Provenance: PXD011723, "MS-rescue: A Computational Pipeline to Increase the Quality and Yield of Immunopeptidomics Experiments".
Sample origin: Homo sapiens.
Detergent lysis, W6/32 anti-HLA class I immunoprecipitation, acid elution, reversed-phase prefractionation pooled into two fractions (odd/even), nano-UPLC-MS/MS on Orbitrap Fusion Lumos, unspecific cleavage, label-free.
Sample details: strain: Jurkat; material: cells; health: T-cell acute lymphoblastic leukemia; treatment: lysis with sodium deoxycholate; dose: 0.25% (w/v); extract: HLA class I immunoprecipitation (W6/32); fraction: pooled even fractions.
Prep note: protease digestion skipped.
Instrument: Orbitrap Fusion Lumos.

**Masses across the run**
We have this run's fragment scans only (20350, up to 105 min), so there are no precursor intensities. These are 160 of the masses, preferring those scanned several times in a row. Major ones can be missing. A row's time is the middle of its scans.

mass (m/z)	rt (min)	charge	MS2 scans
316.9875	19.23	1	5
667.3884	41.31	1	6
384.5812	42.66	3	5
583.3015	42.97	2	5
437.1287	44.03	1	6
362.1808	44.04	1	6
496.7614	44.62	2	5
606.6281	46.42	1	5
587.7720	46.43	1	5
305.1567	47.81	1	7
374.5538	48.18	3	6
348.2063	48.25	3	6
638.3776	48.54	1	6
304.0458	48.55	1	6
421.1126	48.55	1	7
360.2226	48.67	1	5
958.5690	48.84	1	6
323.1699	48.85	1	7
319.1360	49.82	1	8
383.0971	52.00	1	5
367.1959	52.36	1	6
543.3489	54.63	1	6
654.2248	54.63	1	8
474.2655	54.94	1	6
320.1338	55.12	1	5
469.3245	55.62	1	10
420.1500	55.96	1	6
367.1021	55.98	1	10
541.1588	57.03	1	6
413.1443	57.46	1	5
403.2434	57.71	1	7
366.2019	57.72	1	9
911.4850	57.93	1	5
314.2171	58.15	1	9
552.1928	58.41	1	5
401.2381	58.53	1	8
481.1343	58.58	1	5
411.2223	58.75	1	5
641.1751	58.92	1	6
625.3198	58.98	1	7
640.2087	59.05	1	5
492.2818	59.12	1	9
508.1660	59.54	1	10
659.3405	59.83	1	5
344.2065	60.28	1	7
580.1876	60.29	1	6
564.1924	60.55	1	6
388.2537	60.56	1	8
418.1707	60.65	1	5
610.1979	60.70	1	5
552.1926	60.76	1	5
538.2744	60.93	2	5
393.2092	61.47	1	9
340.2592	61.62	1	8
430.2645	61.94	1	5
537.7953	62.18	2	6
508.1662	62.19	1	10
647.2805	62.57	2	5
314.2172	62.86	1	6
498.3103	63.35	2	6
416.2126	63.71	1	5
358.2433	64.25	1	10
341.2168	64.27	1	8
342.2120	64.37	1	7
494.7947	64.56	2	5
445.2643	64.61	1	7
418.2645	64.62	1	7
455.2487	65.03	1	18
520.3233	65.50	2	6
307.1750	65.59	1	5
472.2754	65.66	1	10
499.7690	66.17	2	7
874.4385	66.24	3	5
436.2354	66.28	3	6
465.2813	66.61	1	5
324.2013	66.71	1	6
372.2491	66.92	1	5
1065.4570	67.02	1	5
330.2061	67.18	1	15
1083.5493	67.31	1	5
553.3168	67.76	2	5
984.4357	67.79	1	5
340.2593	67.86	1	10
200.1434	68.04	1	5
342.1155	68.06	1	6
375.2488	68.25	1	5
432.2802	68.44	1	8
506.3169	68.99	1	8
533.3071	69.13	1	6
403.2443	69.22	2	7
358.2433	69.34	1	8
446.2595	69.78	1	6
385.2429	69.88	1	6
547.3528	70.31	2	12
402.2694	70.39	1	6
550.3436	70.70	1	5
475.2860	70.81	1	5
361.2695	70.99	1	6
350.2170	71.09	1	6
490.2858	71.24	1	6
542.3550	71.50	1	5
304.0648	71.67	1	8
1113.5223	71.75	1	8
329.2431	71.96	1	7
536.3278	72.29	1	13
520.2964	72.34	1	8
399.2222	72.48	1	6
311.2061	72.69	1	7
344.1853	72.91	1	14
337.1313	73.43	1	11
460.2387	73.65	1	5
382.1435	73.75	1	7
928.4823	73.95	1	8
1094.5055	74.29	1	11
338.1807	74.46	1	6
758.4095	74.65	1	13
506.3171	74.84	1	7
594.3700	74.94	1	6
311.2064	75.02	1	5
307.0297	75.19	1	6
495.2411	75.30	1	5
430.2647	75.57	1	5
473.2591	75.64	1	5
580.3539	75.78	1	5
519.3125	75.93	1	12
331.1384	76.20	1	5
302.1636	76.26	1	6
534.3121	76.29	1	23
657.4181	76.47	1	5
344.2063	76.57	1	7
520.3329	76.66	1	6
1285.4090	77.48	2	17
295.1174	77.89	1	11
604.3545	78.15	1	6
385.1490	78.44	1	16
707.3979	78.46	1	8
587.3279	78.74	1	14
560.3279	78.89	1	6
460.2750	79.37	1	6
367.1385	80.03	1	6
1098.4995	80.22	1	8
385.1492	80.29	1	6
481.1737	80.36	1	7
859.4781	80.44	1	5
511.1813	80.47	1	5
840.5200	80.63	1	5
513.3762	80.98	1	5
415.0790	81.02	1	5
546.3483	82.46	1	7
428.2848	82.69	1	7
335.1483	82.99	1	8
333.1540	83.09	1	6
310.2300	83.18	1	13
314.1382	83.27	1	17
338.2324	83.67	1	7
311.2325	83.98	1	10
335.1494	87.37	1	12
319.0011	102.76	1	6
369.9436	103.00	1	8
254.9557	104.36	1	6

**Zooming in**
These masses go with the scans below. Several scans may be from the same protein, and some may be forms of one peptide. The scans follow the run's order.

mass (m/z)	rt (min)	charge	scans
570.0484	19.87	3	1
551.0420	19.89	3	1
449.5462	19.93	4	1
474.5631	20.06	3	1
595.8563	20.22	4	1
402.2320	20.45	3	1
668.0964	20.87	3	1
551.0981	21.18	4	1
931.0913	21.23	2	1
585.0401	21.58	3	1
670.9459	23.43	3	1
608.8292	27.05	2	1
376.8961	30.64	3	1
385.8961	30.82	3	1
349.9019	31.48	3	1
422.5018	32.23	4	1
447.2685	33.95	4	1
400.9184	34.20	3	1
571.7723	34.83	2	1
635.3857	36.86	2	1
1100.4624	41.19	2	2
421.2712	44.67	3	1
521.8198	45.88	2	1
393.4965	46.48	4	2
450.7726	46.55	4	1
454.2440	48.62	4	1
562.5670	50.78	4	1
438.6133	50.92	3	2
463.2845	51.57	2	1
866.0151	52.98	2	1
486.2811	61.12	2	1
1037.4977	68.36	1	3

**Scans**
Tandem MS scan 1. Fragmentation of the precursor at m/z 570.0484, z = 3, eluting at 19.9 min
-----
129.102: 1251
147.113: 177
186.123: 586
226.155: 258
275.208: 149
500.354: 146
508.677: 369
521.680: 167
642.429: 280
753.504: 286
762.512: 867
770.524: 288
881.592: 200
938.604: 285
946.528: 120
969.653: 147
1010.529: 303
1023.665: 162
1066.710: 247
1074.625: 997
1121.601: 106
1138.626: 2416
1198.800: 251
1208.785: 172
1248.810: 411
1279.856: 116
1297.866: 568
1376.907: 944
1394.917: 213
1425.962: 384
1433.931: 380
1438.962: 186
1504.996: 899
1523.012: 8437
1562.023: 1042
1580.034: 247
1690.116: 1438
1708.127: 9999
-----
Candidates:
1. GKPKVTKAKKAAPKKK | firm
Fragment annotation:
147.113  y1
275.208  y2
500.354  y4
642.429  y6
770.524  y7
969.653  y9
1198.800  y11
1297.866  y12
1425.962  y13
1523.012  y14
186.123  b2
1066.710  b10
1208.785  b12
1433.931  b14
1562.023  b15
129.102  y1-H2O
753.504  y7-NH3
881.592  y8-NH3
1279.856  y12-H2O
1504.996  y14-H2O
1708.127  precursor
226.155  internal-KP

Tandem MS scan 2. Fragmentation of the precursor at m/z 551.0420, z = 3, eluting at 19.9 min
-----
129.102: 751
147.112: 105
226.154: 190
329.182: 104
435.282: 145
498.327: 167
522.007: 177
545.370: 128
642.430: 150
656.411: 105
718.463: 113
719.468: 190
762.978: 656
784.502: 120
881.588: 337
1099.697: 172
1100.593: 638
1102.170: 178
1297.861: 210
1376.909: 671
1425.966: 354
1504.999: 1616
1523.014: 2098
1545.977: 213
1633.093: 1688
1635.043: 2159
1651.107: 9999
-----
Compared with scan 1, this peptide measures about 57.02 Da lighter. The peaks in common include that scan's y1, y6, y12, y13 and y14. Moved by the same mass: scan 1's b14 to 1376.909 (b13 here), b15 to 1504.999 (b14 here).
Candidates:
1. KPKVTKAKKAAPKKK | firm
Fragment annotation:
147.112  y1
642.430  y6
1297.861  y12
1425.966  y13
1523.014  y14
226.154  b2
881.588  b8
1376.909  b13
1504.999  b14
129.102  y1-H2O
545.370  precursor-NH3^3
1651.107  precursor

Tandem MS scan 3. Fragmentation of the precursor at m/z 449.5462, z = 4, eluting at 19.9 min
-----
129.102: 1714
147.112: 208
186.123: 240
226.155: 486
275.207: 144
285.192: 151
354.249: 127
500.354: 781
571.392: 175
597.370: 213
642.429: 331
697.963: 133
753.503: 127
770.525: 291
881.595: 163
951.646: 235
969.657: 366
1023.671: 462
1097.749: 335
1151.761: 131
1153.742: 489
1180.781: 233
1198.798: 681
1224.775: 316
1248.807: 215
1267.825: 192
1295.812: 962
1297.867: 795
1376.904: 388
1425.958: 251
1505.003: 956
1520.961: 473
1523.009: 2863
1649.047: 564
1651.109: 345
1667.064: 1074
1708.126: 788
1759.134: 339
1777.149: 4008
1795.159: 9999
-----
Relative to scan 1, this peptide measures about 87.03 Da heavier. Recurring here: that scan's y4, y6, y7, y9, y11, y12, y13 and y14. Shifted by that mass: that scan's b10 to 1153.742 (b11 here), b12 to 1295.812 (b13 here), b14 to 1520.961 (b15 here), b15 to 1649.047 (b16 here).
Candidates:
1. SGKPKVTKAKKAAPKKK | firm
Fragment annotation:
147.112  y1
275.207  y2
500.354  y4
571.392  y5
642.429  y6
770.525  y7
969.657  y9
1097.749  y10
1198.798  y11
1297.867  y12
1425.958  y13
1523.009  y14
1651.109  y15
1708.126  y16
597.370  b6
1153.742  b11
1224.775  b12
1295.812  b13
1520.961  b15
1649.047  b16
129.102  y1-H2O
753.503  y7-NH3
881.595  y8-NH3
1180.781  y11-H2O
1505.003  y14-H2O
1267.825  a13
1795.159  precursor
354.249  internal-KPK

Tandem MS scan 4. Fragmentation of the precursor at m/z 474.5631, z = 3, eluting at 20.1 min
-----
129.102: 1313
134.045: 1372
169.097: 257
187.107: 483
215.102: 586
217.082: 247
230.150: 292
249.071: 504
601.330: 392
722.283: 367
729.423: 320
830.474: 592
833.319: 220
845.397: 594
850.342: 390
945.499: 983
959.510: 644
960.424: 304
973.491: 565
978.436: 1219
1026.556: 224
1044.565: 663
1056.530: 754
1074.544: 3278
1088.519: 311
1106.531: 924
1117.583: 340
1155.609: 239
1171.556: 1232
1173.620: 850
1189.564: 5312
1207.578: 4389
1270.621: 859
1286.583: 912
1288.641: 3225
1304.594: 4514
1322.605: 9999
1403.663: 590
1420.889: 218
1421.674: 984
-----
Candidates:
1. VDTKKQKTDEDD | firm
Fragment annotation:
134.045  y1
249.071  y2
722.283  y6
850.342  y7
978.436  y8
1106.531  y9
1207.578  y10
1322.605  y11
215.102  b2
1044.565  b9
1173.620  b10
1288.641  b11
833.319  y7-NH3
960.424  y8-H2O
1088.519  y9-H2O
1189.564  y10-H2O
1304.594  y11-H2O
1026.556  b9-H2O
1155.609  b10-H2O
1270.621  b11-H2O
187.107  a2
1421.674  precursor
217.082  internal-DT
230.150  internal-TK

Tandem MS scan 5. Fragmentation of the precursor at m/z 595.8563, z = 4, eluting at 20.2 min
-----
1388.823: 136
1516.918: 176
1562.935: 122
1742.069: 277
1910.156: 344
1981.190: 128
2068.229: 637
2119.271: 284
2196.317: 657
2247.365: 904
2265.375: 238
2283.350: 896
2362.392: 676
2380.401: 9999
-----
Candidates:
1. PSKSAPAPKKGSKKAVTKAQKKD | firm
Fragment annotation:
1388.823  y13
1516.918  y14
1742.069  y16
1910.156  y18
1981.190  y19
2068.229  y20
2196.317  y21
2283.350  y22
1562.935  b16
2119.271  b21
2247.365  b22
2380.401  precursor

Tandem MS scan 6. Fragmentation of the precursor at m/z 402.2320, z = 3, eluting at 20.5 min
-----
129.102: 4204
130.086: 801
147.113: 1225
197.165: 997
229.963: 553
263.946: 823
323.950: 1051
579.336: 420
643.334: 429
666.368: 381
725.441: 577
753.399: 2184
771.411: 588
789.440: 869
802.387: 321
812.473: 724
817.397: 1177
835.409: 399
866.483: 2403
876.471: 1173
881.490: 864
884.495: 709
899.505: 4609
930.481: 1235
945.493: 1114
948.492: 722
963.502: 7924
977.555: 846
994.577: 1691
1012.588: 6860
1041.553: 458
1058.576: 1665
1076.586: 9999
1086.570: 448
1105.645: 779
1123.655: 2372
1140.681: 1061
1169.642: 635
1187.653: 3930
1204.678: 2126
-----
Candidates:
1. KLSSPRGGM[Oxidation]KK | firm
Fragment annotation:
147.113  y1
789.440  y7
876.471  y8
963.502  y9
1076.586  y10
930.481  b9
1058.576  b10
129.102  y1-H2O
130.086  y1-NH3
725.441  y7-CH4SO
812.473  y8-CH4SO
899.505  y9-CH4SO
945.493  y9-H2O
1012.588  y10-CH4SO
866.483  b9-CH4SO
994.577  b10-CH4SO
1041.553  b10-NH3
1204.678  precursor
643.334  internal-PRGGM[Oxidation]K

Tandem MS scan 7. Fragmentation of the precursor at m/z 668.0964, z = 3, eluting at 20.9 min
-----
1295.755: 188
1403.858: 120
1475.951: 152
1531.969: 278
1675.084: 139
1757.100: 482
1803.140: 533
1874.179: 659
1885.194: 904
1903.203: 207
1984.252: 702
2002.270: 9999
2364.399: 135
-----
Candidates:
1. KAGAAKPRKPAGAAKKPKKV | good
Fragment annotation:
1475.951  y14
1675.084  y16
1803.140  y18
1874.179  y19
1403.858  b15
1757.100  b18
1885.194  b19
2002.270  precursor

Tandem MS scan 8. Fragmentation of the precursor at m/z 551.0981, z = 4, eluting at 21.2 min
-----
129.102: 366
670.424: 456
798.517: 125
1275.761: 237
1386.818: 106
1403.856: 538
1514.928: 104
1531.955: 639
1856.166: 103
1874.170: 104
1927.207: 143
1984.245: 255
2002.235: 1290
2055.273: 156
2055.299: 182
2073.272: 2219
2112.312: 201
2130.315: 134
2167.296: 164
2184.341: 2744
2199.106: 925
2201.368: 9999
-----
Against scan 7, this peptide measures about 199.10 Da heavier. Shared peaks include that scan's b15. Shifted by that mass: scan 7's y16 to 1874.170 (y19 here), y18 to 2002.235 (y21 here), y19 to 2073.272 (y22 here).
Candidates:
1. KAGAAKPRKPAGAAKKPKKVAGA | good
Fragment annotation:
670.424  y7
798.517  y8
1874.170  y19
2002.235  y21
2073.272  y22
1275.761  b14
1403.856  b15
1531.955  b16
1984.245  b20
2055.299  b21
2112.312  b22
1386.818  b15-NH3
1514.928  b16-NH3
2201.368  precursor

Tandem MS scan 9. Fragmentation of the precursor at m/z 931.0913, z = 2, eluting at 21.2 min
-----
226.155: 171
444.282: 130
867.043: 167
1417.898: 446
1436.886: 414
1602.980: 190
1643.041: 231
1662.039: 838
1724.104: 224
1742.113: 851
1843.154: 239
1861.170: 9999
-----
Candidates:
1. KAPKPKAAKPKSGKPKVT | good
Fragment annotation:
444.282  y4
1436.886  y14
1662.039  y16
867.043  y17^2
1417.898  b14
1643.041  b16
1742.113  b17
1724.104  b17-H2O
1861.170  precursor

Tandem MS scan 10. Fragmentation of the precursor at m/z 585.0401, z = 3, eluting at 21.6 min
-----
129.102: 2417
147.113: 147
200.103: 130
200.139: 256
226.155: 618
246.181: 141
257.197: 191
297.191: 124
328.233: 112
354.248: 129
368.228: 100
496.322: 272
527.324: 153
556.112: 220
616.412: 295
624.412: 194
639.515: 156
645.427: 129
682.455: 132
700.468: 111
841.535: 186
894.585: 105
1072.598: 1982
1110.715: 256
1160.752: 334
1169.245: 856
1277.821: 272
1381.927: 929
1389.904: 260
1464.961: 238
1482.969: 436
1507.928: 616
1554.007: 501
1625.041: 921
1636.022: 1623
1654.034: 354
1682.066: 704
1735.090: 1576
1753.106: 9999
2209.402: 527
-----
Candidates:
1. AGAATPKKSIKKTPKKV | firm
Fragment annotation:
246.181  y2
700.468  y6
1381.927  y12
1482.969  y13
1554.007  y14
1625.041  y15
1682.066  y16
841.535  y16^2
200.103  b3
527.324  b11^2
1507.928  b15
1636.022  b16
682.455  y6-H2O
1464.961  y13-H2O
1753.106  precursor
354.248  internal-PKK

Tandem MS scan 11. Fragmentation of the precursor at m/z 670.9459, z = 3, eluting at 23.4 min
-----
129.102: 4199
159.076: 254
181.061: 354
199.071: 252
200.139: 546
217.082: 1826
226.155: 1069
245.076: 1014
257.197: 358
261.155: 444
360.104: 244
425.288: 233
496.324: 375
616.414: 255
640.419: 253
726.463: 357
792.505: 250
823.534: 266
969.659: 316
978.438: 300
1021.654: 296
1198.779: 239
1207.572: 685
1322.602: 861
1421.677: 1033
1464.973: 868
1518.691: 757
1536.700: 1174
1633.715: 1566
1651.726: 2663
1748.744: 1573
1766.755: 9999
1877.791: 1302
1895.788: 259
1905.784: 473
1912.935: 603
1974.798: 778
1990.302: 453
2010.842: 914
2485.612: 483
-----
Against scan 4, this peptide measures about 589.15 Da heavier. Recurring here: scan 4's y8, y10 and y11. Shifted by that mass: that scan's b9 to 1633.715 (b14 here), b11 to 1877.791 (b16 here).
Candidates:
1. DEDDDVDTKKQKTDEDD | firm
Fragment annotation:
978.438  y8
1207.572  y10
1322.602  y11
1421.677  y12
1536.700  y13
1651.726  y14
1766.755  y15
1895.788  y16
245.076  b2
360.104  b3
1518.691  b13
1633.715  b14
1877.791  b16
1748.744  y15-H2O
217.082  a2
257.197  internal-KK

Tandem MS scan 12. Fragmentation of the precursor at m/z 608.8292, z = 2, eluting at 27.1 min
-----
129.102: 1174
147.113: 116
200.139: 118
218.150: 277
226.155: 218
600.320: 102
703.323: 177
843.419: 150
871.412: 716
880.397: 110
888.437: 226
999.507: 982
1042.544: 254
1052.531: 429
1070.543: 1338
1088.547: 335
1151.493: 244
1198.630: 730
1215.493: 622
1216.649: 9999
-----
Candidates: not identified

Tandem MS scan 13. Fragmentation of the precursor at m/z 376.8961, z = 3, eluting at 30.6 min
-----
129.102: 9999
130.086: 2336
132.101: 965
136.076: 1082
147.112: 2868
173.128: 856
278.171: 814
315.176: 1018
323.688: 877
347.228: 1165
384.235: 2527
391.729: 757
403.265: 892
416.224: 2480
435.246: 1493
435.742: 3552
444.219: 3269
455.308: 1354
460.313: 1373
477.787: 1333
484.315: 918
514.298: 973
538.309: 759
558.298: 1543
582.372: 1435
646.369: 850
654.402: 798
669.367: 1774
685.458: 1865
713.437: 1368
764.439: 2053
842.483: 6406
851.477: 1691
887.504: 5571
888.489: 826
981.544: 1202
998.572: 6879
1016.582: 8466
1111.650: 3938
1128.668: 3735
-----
Candidates:
1. GTREPKLSLK | firm
Fragment annotation:
147.112  y1
347.228  y3
460.313  y4
685.458  y6
315.176  b3
444.219  b4
669.367  b6
391.729  b7^2
435.246  b8^2
129.102  y1-H2O
130.086  y1-NH3
764.439  b7-H2O
851.477  b8-H2O
416.224  a4
1128.668  precursor

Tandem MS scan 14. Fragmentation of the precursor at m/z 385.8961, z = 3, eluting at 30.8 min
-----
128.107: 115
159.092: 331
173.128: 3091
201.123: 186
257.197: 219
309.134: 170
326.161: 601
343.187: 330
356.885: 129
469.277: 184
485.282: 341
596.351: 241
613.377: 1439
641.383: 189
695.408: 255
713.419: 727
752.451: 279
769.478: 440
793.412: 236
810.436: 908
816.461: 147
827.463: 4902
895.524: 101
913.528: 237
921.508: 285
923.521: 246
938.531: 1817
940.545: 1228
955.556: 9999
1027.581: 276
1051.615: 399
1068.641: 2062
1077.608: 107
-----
Candidates:
1. SLWRPVRNK | firm
Fragment annotation:
613.377  y5
769.478  y6
955.556  y7
1068.641  y8
356.885  y8^3
201.123  b2
895.524  b7
596.351  y5-NH3
752.451  y6-NH3
938.531  y7-NH3
1051.615  y8-NH3
173.128  a2
343.187  internal-WR
159.092  imm. W

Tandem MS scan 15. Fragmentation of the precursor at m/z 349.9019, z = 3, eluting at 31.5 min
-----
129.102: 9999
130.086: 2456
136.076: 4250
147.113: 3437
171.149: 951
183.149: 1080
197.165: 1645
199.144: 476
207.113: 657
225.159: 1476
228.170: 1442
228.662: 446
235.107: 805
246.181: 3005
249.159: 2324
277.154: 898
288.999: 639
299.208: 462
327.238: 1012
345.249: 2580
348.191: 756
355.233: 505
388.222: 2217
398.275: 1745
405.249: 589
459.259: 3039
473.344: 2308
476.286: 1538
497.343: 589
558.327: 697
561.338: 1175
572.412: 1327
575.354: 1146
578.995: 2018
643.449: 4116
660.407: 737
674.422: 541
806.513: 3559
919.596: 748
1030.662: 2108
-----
Candidates:
1. KLYAVKVVK | firm
Fragment annotation:
147.113  y1
246.181  y2
345.249  y3
473.344  y4
572.412  y5
643.449  y6
806.513  y7
919.596  y8
405.249  b3
476.286  b4
575.354  b5
129.102  y1-H2O
130.086  y1-NH3
228.170  y2-H2O
327.238  y3-H2O
228.662  y4-NH3^2
225.159  b2-NH3
388.222  b3-NH3
459.259  b4-NH3
558.327  b5-NH3
171.149  internal-VV-CO
199.144  internal-VV
207.113  internal-YA-CO
235.107  internal-YA
249.159  internal-LY-CO
277.154  internal-LY
299.208  internal-AVK
348.191  internal-LYA
398.275  internal-AVKV
136.076  imm. Y

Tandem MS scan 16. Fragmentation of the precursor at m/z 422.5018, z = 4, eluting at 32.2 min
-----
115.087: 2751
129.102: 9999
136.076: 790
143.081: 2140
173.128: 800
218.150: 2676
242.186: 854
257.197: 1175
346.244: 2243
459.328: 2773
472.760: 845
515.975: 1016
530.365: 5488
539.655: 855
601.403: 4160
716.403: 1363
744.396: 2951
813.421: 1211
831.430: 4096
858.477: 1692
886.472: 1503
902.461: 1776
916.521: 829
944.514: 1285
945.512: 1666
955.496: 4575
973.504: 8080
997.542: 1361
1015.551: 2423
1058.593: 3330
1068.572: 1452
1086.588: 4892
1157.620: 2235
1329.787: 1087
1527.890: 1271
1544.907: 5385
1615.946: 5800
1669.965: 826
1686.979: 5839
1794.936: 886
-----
Candidates:
1. AASKERSGVSLAALKKA | firm
Fragment annotation:
218.150  y2
346.244  y3
459.328  y4
530.365  y5
601.403  y6
1329.787  y13
1544.907  y15
1615.946  y16
143.081  b2
886.472  b9
973.504  b10
1086.588  b11
1157.620  b12
1527.890  y15-NH3
955.496  b10-H2O
1068.572  b11-H2O
115.087  a2
858.477  a9
945.512  a10
1058.593  a11
1686.979  precursor
242.186  internal-LK
257.197  internal-KK

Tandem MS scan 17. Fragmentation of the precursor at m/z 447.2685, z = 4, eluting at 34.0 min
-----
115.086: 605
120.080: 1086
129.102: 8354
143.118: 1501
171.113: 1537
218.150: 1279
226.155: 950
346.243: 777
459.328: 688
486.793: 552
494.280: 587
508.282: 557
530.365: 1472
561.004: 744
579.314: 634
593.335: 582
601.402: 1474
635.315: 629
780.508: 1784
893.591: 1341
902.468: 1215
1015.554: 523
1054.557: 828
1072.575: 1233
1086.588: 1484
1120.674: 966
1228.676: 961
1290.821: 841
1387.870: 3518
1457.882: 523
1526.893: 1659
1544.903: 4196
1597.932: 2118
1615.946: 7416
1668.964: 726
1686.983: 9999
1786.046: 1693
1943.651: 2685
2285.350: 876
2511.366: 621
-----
Against scan 16, the neutral mass is about 99.07 Da heavier. Recurring here: that scan's y2, y3, y4, y5, y6, y15 and y16. Moved by the same mass: scan 16's b10 to 1072.575 (b11 here).
Candidates:
1. VAASKERSGVSLAALKKA | firm
Fragment annotation:
218.150  y2
346.243  y3
459.328  y4
530.365  y5
601.402  y6
1457.882  y14
1544.903  y15
1615.946  y16
1686.983  y17
171.113  b2
1072.575  b11
593.335  b12^2
1526.893  y15-H2O
1597.932  y16-H2O
1668.964  y17-H2O
1054.557  b11-H2O
143.118  a2
1786.046  precursor

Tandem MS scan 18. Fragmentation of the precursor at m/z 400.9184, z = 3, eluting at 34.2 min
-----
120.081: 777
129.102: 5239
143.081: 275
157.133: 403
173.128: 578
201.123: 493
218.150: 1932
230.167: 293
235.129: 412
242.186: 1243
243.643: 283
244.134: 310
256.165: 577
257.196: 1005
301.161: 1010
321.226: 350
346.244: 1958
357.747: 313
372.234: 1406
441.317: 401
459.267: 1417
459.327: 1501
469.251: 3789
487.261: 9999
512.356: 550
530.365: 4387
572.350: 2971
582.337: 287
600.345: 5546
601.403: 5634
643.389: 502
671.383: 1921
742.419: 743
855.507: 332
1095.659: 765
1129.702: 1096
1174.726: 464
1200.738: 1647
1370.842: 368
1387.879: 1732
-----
Against scan 16, the neutral mass is about 486.24 Da lighter. Recurring here: scan 16's y2, y3, y4, y5 and y6. Moved by the same mass: that scan's b10 to 487.261 (b5 here), b11 to 600.345 (b6 here), b12 to 671.383 (b7 here).
Candidates:
1. RSGVSLAALKKA | firm
Fragment annotation:
218.150  y2
346.244  y3
459.327  y4
230.167  y4^2
530.365  y5
601.403  y6
357.747  y7^2
301.161  b3
487.261  b5
244.134  b5^2
600.345  b6
671.383  b7
742.419  b8
855.507  b9
201.123  y2-NH3
441.317  y4-H2O
469.251  b5-H2O
235.129  b5-H2O^2
582.337  b6-H2O
459.267  a5
572.350  a6
643.389  a7
1200.738  precursor
143.081  internal-AA
242.186  internal-LK
256.165  internal-LAA
257.196  internal-KK

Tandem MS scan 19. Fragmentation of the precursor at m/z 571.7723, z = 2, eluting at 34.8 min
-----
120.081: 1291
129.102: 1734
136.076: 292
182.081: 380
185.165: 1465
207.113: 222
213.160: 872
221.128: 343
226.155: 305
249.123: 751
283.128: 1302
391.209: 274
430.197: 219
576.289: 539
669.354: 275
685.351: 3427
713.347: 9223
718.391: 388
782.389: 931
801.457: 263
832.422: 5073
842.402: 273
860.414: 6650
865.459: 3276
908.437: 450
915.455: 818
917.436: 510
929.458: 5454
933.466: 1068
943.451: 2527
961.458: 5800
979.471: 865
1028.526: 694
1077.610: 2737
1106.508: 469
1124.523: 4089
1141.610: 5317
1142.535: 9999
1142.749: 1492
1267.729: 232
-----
Candidates:
1. AYRQGHFTY | firm
Fragment annotation:
182.081  y1
283.128  y2
430.197  y3
908.437  y7
391.209  b3
576.289  b5
713.347  b6
860.414  b7
961.458  b8
842.402  b7-H2O
943.451  b8-H2O
207.113  a2
685.351  a6
832.422  a7
933.466  a8
1142.535  precursor
120.081  imm. F
136.076  imm. Y

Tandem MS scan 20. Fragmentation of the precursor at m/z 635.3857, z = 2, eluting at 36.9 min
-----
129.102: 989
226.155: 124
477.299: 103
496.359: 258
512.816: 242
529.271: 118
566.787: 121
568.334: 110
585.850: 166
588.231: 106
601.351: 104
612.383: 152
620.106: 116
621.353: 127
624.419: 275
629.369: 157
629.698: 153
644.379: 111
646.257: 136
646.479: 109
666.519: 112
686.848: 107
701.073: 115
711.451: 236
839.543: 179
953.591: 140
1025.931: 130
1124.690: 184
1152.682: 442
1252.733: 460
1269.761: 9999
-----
Candidates:
1. RILLQSKNAGAV | good
Fragment annotation:
496.359  b4
624.419  b5
711.451  b6
839.543  b7
953.591  b8
477.299  b8^2
512.816  b9^2
1152.682  b11
568.334  b11-NH3^2
1124.690  a11
1269.761  precursor

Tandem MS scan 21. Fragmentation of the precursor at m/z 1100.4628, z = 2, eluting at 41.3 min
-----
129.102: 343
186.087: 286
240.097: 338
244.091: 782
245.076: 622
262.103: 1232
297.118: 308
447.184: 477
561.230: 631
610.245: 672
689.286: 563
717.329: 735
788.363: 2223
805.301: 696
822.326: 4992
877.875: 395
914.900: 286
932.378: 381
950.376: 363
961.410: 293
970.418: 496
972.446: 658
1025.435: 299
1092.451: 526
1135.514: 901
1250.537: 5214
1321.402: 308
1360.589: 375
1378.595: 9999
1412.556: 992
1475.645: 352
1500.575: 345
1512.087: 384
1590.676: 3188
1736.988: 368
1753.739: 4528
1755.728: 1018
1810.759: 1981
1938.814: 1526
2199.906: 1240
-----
Candidates:
1. SSGSQGGRAPSYDQPDYGQQD | firm
Fragment annotation:
262.103  y2
610.245  y5
822.326  y7
950.376  y8
1412.556  y12
447.184  b5
561.230  b7
717.329  b8
788.363  b9
972.446  b11
1135.514  b12
1250.537  b13
1378.595  b14
1475.645  b15
1590.676  b16
1753.739  b17
1810.759  b18
1938.814  b19
244.091  y2-H2O
245.076  y2-NH3
805.301  y7-NH3
932.378  y8-H2O
1360.589  b14-H2O
1025.435  b20-NH3^2
2199.906  precursor
186.087  internal-QG
689.286  internal-PDYGQQ

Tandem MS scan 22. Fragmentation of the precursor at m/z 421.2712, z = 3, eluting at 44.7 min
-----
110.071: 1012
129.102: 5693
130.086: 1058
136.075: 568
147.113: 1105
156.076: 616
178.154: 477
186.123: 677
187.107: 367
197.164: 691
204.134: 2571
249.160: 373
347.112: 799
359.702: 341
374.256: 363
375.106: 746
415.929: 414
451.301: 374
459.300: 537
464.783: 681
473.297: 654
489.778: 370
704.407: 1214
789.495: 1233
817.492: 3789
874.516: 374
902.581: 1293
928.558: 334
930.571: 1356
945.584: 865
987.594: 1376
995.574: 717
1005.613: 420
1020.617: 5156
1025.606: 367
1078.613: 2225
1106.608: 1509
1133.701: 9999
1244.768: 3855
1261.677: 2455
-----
Candidates:
1. KLYLRSIAIGK | firm
Fragment annotation:
147.113  y1
204.134  y2
1020.617  y9
1133.701  y10
945.584  b8
473.297  b8^2
129.102  y1-H2O
130.086  y1-NH3
186.123  y2-H2O
187.107  y2-NH3
928.558  b8-NH3
464.783  b8-NH3^2
136.075  imm. Y

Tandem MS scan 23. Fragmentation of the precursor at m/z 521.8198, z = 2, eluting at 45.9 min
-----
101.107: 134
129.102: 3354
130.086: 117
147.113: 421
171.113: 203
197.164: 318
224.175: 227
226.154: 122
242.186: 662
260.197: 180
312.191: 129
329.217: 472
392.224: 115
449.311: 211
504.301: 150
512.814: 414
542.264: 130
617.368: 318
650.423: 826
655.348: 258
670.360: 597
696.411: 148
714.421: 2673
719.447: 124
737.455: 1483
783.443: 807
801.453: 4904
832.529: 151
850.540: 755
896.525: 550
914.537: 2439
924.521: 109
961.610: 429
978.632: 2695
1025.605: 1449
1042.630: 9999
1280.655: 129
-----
Candidates:
1. KLSPPM[Oxidation]LLK | firm
Fragment annotation:
147.113  y1
260.197  y2
617.368  y5
714.421  y6
801.453  y7
914.537  y8
242.186  b2
329.217  b3
670.360  b6
783.443  b7
392.224  b7^2
896.525  b8
129.102  y1-H2O
130.086  y1-NH3
650.423  y6-CH4SO
737.455  y7-CH4SO
850.540  y8-CH4SO
224.175  b2-H2O
312.191  b3-NH3
719.447  b7-CH4SO
832.529  b8-CH4SO
101.107  a1
512.814  precursor-H2O^2
1042.630  precursor

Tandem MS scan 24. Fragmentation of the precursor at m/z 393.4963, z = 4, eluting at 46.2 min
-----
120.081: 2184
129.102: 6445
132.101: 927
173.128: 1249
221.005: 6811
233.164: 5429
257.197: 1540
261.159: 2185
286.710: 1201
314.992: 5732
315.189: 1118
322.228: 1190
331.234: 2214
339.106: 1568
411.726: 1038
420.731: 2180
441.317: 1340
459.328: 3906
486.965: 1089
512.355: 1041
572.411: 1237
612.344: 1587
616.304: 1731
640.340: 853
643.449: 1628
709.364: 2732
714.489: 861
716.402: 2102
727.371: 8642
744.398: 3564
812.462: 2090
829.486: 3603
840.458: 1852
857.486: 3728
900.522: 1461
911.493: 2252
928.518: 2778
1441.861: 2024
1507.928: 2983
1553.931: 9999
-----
Candidates:
1. KERSGVSLAALKKAL | firm
Fragment annotation:
132.101  y1
331.234  y3
459.328  y4
572.411  y5
286.710  y5^2
643.449  y6
322.228  y6^2
714.489  y7
744.398  b7
857.486  b8
928.518  b9
441.317  y4-H2O
640.340  b6-NH3
727.371  b7-NH3
840.458  b8-NH3
420.731  b8-NH3^2
911.493  b9-NH3
716.402  a7
829.486  a8
900.522  a9

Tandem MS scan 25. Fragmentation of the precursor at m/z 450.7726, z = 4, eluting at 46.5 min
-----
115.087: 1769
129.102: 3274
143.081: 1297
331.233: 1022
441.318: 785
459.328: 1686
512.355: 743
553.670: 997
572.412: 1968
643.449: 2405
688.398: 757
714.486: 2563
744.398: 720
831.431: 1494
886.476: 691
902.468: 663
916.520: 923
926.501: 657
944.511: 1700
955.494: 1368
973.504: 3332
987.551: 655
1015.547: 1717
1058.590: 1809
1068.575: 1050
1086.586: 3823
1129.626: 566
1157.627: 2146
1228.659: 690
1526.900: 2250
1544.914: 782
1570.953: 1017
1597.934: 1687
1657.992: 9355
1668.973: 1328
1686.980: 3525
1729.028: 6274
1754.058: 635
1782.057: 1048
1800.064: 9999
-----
Relative to scan 16, the neutral mass is about 113.08 Da heavier. Recurring here: that scan's b2, b9, b10, b11 and b12. Shifted by that mass: scan 16's y2 to 331.233 (y3 here), y3 to 459.328 (y4 here), y4 to 572.412 (y5 here), y5 to 643.449 (y6 here), y6 to 714.486 (y7 here).
Candidates:
1. AASKERSGVSLAALKKAL | firm
Fragment annotation:
331.233  y3
459.328  y4
572.412  y5
643.449  y6
714.486  y7
1570.953  y15
1657.992  y16
1729.028  y17
143.081  b2
886.476  b9
973.504  b10
1086.586  b11
1157.627  b12
1228.659  b13
1597.934  b16
1668.973  b17
441.318  y4-H2O
955.494  b10-H2O
1068.575  b11-H2O
115.087  a2
1058.590  a11
1129.626  a12
1800.064  precursor

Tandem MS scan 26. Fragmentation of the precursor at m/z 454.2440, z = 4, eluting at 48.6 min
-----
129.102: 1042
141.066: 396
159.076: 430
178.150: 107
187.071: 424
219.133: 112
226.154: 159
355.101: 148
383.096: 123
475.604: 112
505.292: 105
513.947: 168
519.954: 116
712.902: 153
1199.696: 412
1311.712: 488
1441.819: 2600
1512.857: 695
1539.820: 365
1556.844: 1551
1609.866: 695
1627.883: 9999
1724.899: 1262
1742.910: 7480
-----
Candidates:
1. ADADLEERLKNLRRD | good
Fragment annotation:
1199.696  y9
1441.819  y11
1556.844  y12
1627.883  y13
1742.910  y14
187.071  b2
1311.712  y10-NH3
712.902  y11-NH3^2
1539.820  y12-NH3
1609.866  y13-H2O
1724.899  y14-H2O
159.076  a2

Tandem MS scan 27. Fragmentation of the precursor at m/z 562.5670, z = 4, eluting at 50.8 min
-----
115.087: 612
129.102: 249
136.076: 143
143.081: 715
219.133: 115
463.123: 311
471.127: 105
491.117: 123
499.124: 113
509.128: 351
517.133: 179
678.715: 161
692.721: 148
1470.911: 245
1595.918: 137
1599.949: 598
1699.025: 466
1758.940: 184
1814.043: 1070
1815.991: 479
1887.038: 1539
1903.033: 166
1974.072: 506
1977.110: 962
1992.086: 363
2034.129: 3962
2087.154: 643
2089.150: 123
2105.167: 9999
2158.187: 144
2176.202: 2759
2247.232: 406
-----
Candidates:
1. AAAGYDVEKNNSRIKLGLKSL | tentative
2. AAAGYDVEKNNSRIKLGIKSL | tentative
The sequence fits with Ile and with Leu.
Fragment annotation, taking the likeliest candidate:
219.133  y2
1470.911  y13
1599.949  y14
1699.025  y15
1814.043  y16
1977.110  y17
2034.129  y18
678.715  y18^3
2105.167  y19
2176.202  y20
143.081  b2
2087.154  y19-H2O
2158.187  y20-H2O
115.087  a2
2247.232  precursor
136.076  imm. Y

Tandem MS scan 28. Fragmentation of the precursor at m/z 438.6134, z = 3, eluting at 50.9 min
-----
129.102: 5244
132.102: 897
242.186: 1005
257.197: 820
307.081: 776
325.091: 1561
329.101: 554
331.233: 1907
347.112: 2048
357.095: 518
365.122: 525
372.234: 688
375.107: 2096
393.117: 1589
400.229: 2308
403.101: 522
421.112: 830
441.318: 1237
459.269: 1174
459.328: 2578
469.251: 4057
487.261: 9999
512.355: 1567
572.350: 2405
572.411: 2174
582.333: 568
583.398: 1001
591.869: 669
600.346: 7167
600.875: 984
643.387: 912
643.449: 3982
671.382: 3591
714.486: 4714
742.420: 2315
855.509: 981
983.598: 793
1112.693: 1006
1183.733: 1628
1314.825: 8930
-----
Relative to scan 18, the neutral mass is about 113.09 Da heavier. Recurring here: scan 18's b5, b6, b7, b8 and b9. Moved by the same mass: that scan's y2 to 331.233 (y3 here), y3 to 459.328 (y4 here), y4 to 572.411 (y5 here), y5 to 643.449 (y6 here), y6 to 714.486 (y7 here).
Candidates:
1. RSGVSLAALKKAL | firm
Fragment annotation:
132.102  y1
331.233  y3
459.328  y4
572.411  y5
643.449  y6
714.486  y7
400.229  b4
487.261  b5
600.346  b6
671.382  b7
742.420  b8
855.509  b9
983.598  b10
591.869  b12^2
441.318  y4-H2O
469.251  b5-H2O
582.333  b6-H2O
372.234  a4
459.269  a5
572.350  a6
643.387  a7
242.186  internal-LK
257.197  internal-KK

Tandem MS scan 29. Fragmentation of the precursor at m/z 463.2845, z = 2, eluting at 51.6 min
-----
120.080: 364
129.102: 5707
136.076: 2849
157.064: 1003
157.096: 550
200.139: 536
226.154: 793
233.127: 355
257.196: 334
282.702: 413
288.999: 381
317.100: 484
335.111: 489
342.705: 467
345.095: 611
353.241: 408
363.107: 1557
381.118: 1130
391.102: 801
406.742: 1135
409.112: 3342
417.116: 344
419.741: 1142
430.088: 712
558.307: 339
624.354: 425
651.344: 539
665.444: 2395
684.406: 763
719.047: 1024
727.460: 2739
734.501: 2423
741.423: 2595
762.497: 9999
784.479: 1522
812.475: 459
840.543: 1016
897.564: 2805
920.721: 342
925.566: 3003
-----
Candidates: no reliable match

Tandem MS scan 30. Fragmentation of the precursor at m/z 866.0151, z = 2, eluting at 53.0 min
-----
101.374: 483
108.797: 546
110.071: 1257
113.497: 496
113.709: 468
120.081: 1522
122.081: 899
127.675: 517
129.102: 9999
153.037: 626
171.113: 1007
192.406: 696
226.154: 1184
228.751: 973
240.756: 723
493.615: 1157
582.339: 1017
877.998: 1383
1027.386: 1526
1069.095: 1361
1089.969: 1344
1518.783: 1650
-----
Candidates: unassigned

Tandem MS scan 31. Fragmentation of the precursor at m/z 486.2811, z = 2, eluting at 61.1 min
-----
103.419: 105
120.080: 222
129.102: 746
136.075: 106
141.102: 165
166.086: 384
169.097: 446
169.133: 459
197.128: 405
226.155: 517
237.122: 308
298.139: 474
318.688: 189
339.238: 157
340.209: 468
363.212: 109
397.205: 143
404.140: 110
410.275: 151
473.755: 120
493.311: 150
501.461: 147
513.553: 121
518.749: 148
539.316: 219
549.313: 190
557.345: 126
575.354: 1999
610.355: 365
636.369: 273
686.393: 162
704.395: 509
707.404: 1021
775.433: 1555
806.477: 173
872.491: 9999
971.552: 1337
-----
Candidates:
1. VPAEPKLAF | firm
Fragment annotation:
166.086  y1
237.122  y2
575.354  y5
704.395  y6
775.433  y7
872.491  y8
197.128  b2
397.205  b4
806.477  b8
686.393  y6-H2O
169.133  a2
971.552  precursor
141.102  internal-PA-CO
169.097  internal-PA
226.155  internal-PK
298.139  internal-PAE
339.238  internal-PKL
410.275  internal-PKLA
636.369  internal-PAEPKL
120.080  imm. F

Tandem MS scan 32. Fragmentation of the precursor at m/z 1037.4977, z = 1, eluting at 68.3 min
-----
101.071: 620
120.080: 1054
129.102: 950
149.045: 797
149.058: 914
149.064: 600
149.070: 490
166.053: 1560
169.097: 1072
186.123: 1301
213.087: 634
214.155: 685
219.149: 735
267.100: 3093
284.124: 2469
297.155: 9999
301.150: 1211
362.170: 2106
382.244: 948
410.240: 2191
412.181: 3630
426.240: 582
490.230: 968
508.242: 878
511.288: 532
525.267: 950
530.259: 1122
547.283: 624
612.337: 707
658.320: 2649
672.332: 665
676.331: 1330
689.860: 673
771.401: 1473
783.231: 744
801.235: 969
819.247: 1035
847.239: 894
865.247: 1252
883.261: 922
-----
Candidates:
1. FVDPAQITM[Oxidation] | firm
Fragment annotation:
166.053  y1
267.100  y2
508.242  y4
676.331  y6
362.170  b3
530.259  b5
658.320  b6
771.401  b7
490.230  y4-H2O
612.337  y6-CH4SO
219.149  a2
284.124  internal-DPA
297.155  internal-PAQ
410.240  internal-PAQI
412.181  internal-DPAQ
511.288  internal-PAQIT
101.071  imm. Q
120.080  imm. F

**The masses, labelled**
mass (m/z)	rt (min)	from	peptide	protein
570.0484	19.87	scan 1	GKPKVTKAKKAAPKKK	H1-3
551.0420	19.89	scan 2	KPKVTKAKKAAPKKK	H1-3
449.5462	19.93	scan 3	SGKPKVTKAKKAAPKKK	H1-3
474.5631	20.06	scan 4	VDTKKQKTDEDD	PTMA
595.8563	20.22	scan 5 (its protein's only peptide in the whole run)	PSKSAPAPKKGSKKAVTKAQKKD	H2BC15 (or a close relative) (rests on one peptide)
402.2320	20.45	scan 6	KLSSPRGGM[Oxidation]KK	RPL7
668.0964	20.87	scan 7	KAGAAKPRKPAGAAKKPKKV	H1-3
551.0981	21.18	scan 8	KAGAAKPRKPAGAAKKPKKVAGA	H1-3
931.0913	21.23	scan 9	KAPKPKAAKPKSGKPKVT	H1-3
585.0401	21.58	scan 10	AGAATPKKSIKKTPKKV	H1-3
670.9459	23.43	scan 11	DEDDDVDTKKQKTDEDD	PTMA
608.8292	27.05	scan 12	unlabelled	-
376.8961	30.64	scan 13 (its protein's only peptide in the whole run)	GTREPKLSLK	PSD4 (rests on one peptide)
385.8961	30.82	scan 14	SLWRPVRNK	FAM216A
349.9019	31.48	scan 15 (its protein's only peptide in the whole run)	KLYAVKVVK	MASTL (rests on one peptide)
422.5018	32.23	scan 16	AASKERSGVSLAALKKA	H1-3 (or a close relative)
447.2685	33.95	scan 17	VAASKERSGVSLAALKKA	H1-3 (or a close relative)
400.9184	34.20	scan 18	RSGVSLAALKKA	H1-3 (or a close relative)
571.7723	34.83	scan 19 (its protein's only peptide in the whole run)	AYRQGHFTY	SMC6 (rests on one peptide)
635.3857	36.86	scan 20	RILLQSKNAGAV	HNRNPK
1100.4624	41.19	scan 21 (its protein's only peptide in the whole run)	SSGSQGGRAPSYDQPDYGQQD	TAF15 (rests on one peptide)
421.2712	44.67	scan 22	KLYLRSIAIGK	APPBP2
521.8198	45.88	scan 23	KLSPPM[Oxidation]LLK	RB1
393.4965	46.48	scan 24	KERSGVSLAALKKAL	H1-3 (or a close relative)
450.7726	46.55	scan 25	AASKERSGVSLAALKKAL	H1-3 (or a close relative)
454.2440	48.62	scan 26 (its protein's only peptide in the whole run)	ADADLEERLKNLRRD	CHMP2A (rests on one peptide)
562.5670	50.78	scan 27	AAAGYDVEKNNSRIKLGLKSL (I or L uncertain)	H1-3 (or a close relative)
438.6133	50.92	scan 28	RSGVSLAALKKAL	H1-3 (or a close relative)
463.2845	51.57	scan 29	unlabelled	-
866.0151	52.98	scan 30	unlabelled	-
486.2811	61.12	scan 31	VPAEPKLAF	RPL7
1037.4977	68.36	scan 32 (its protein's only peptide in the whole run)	FVDPAQITM[Oxidation]	RRM1 (rests on one peptide)

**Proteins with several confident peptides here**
- Scans 1, 2, 3, 7, 8, 9, 10, 16, 17, 18, 24, 25, 27 and 28: 14 peptides of Histone H1.3 (H1-3, P16402). These scans cover residues 49-88, 123-159 and 194-221 of its 221 residues. 7 of the peptides could also come from a close relative.
- Scans 4 and 11: 2 peptides of Prothymosin alpha (PTMA, P06454). These scans cover residues 95-111 of its 111 residues.
- Scans 6 and 31: 2 peptides of Large ribosomal subunit protein uL30 (RPL7, P18124). These scans cover residues 83-91 and 212-222 of its 248 residues.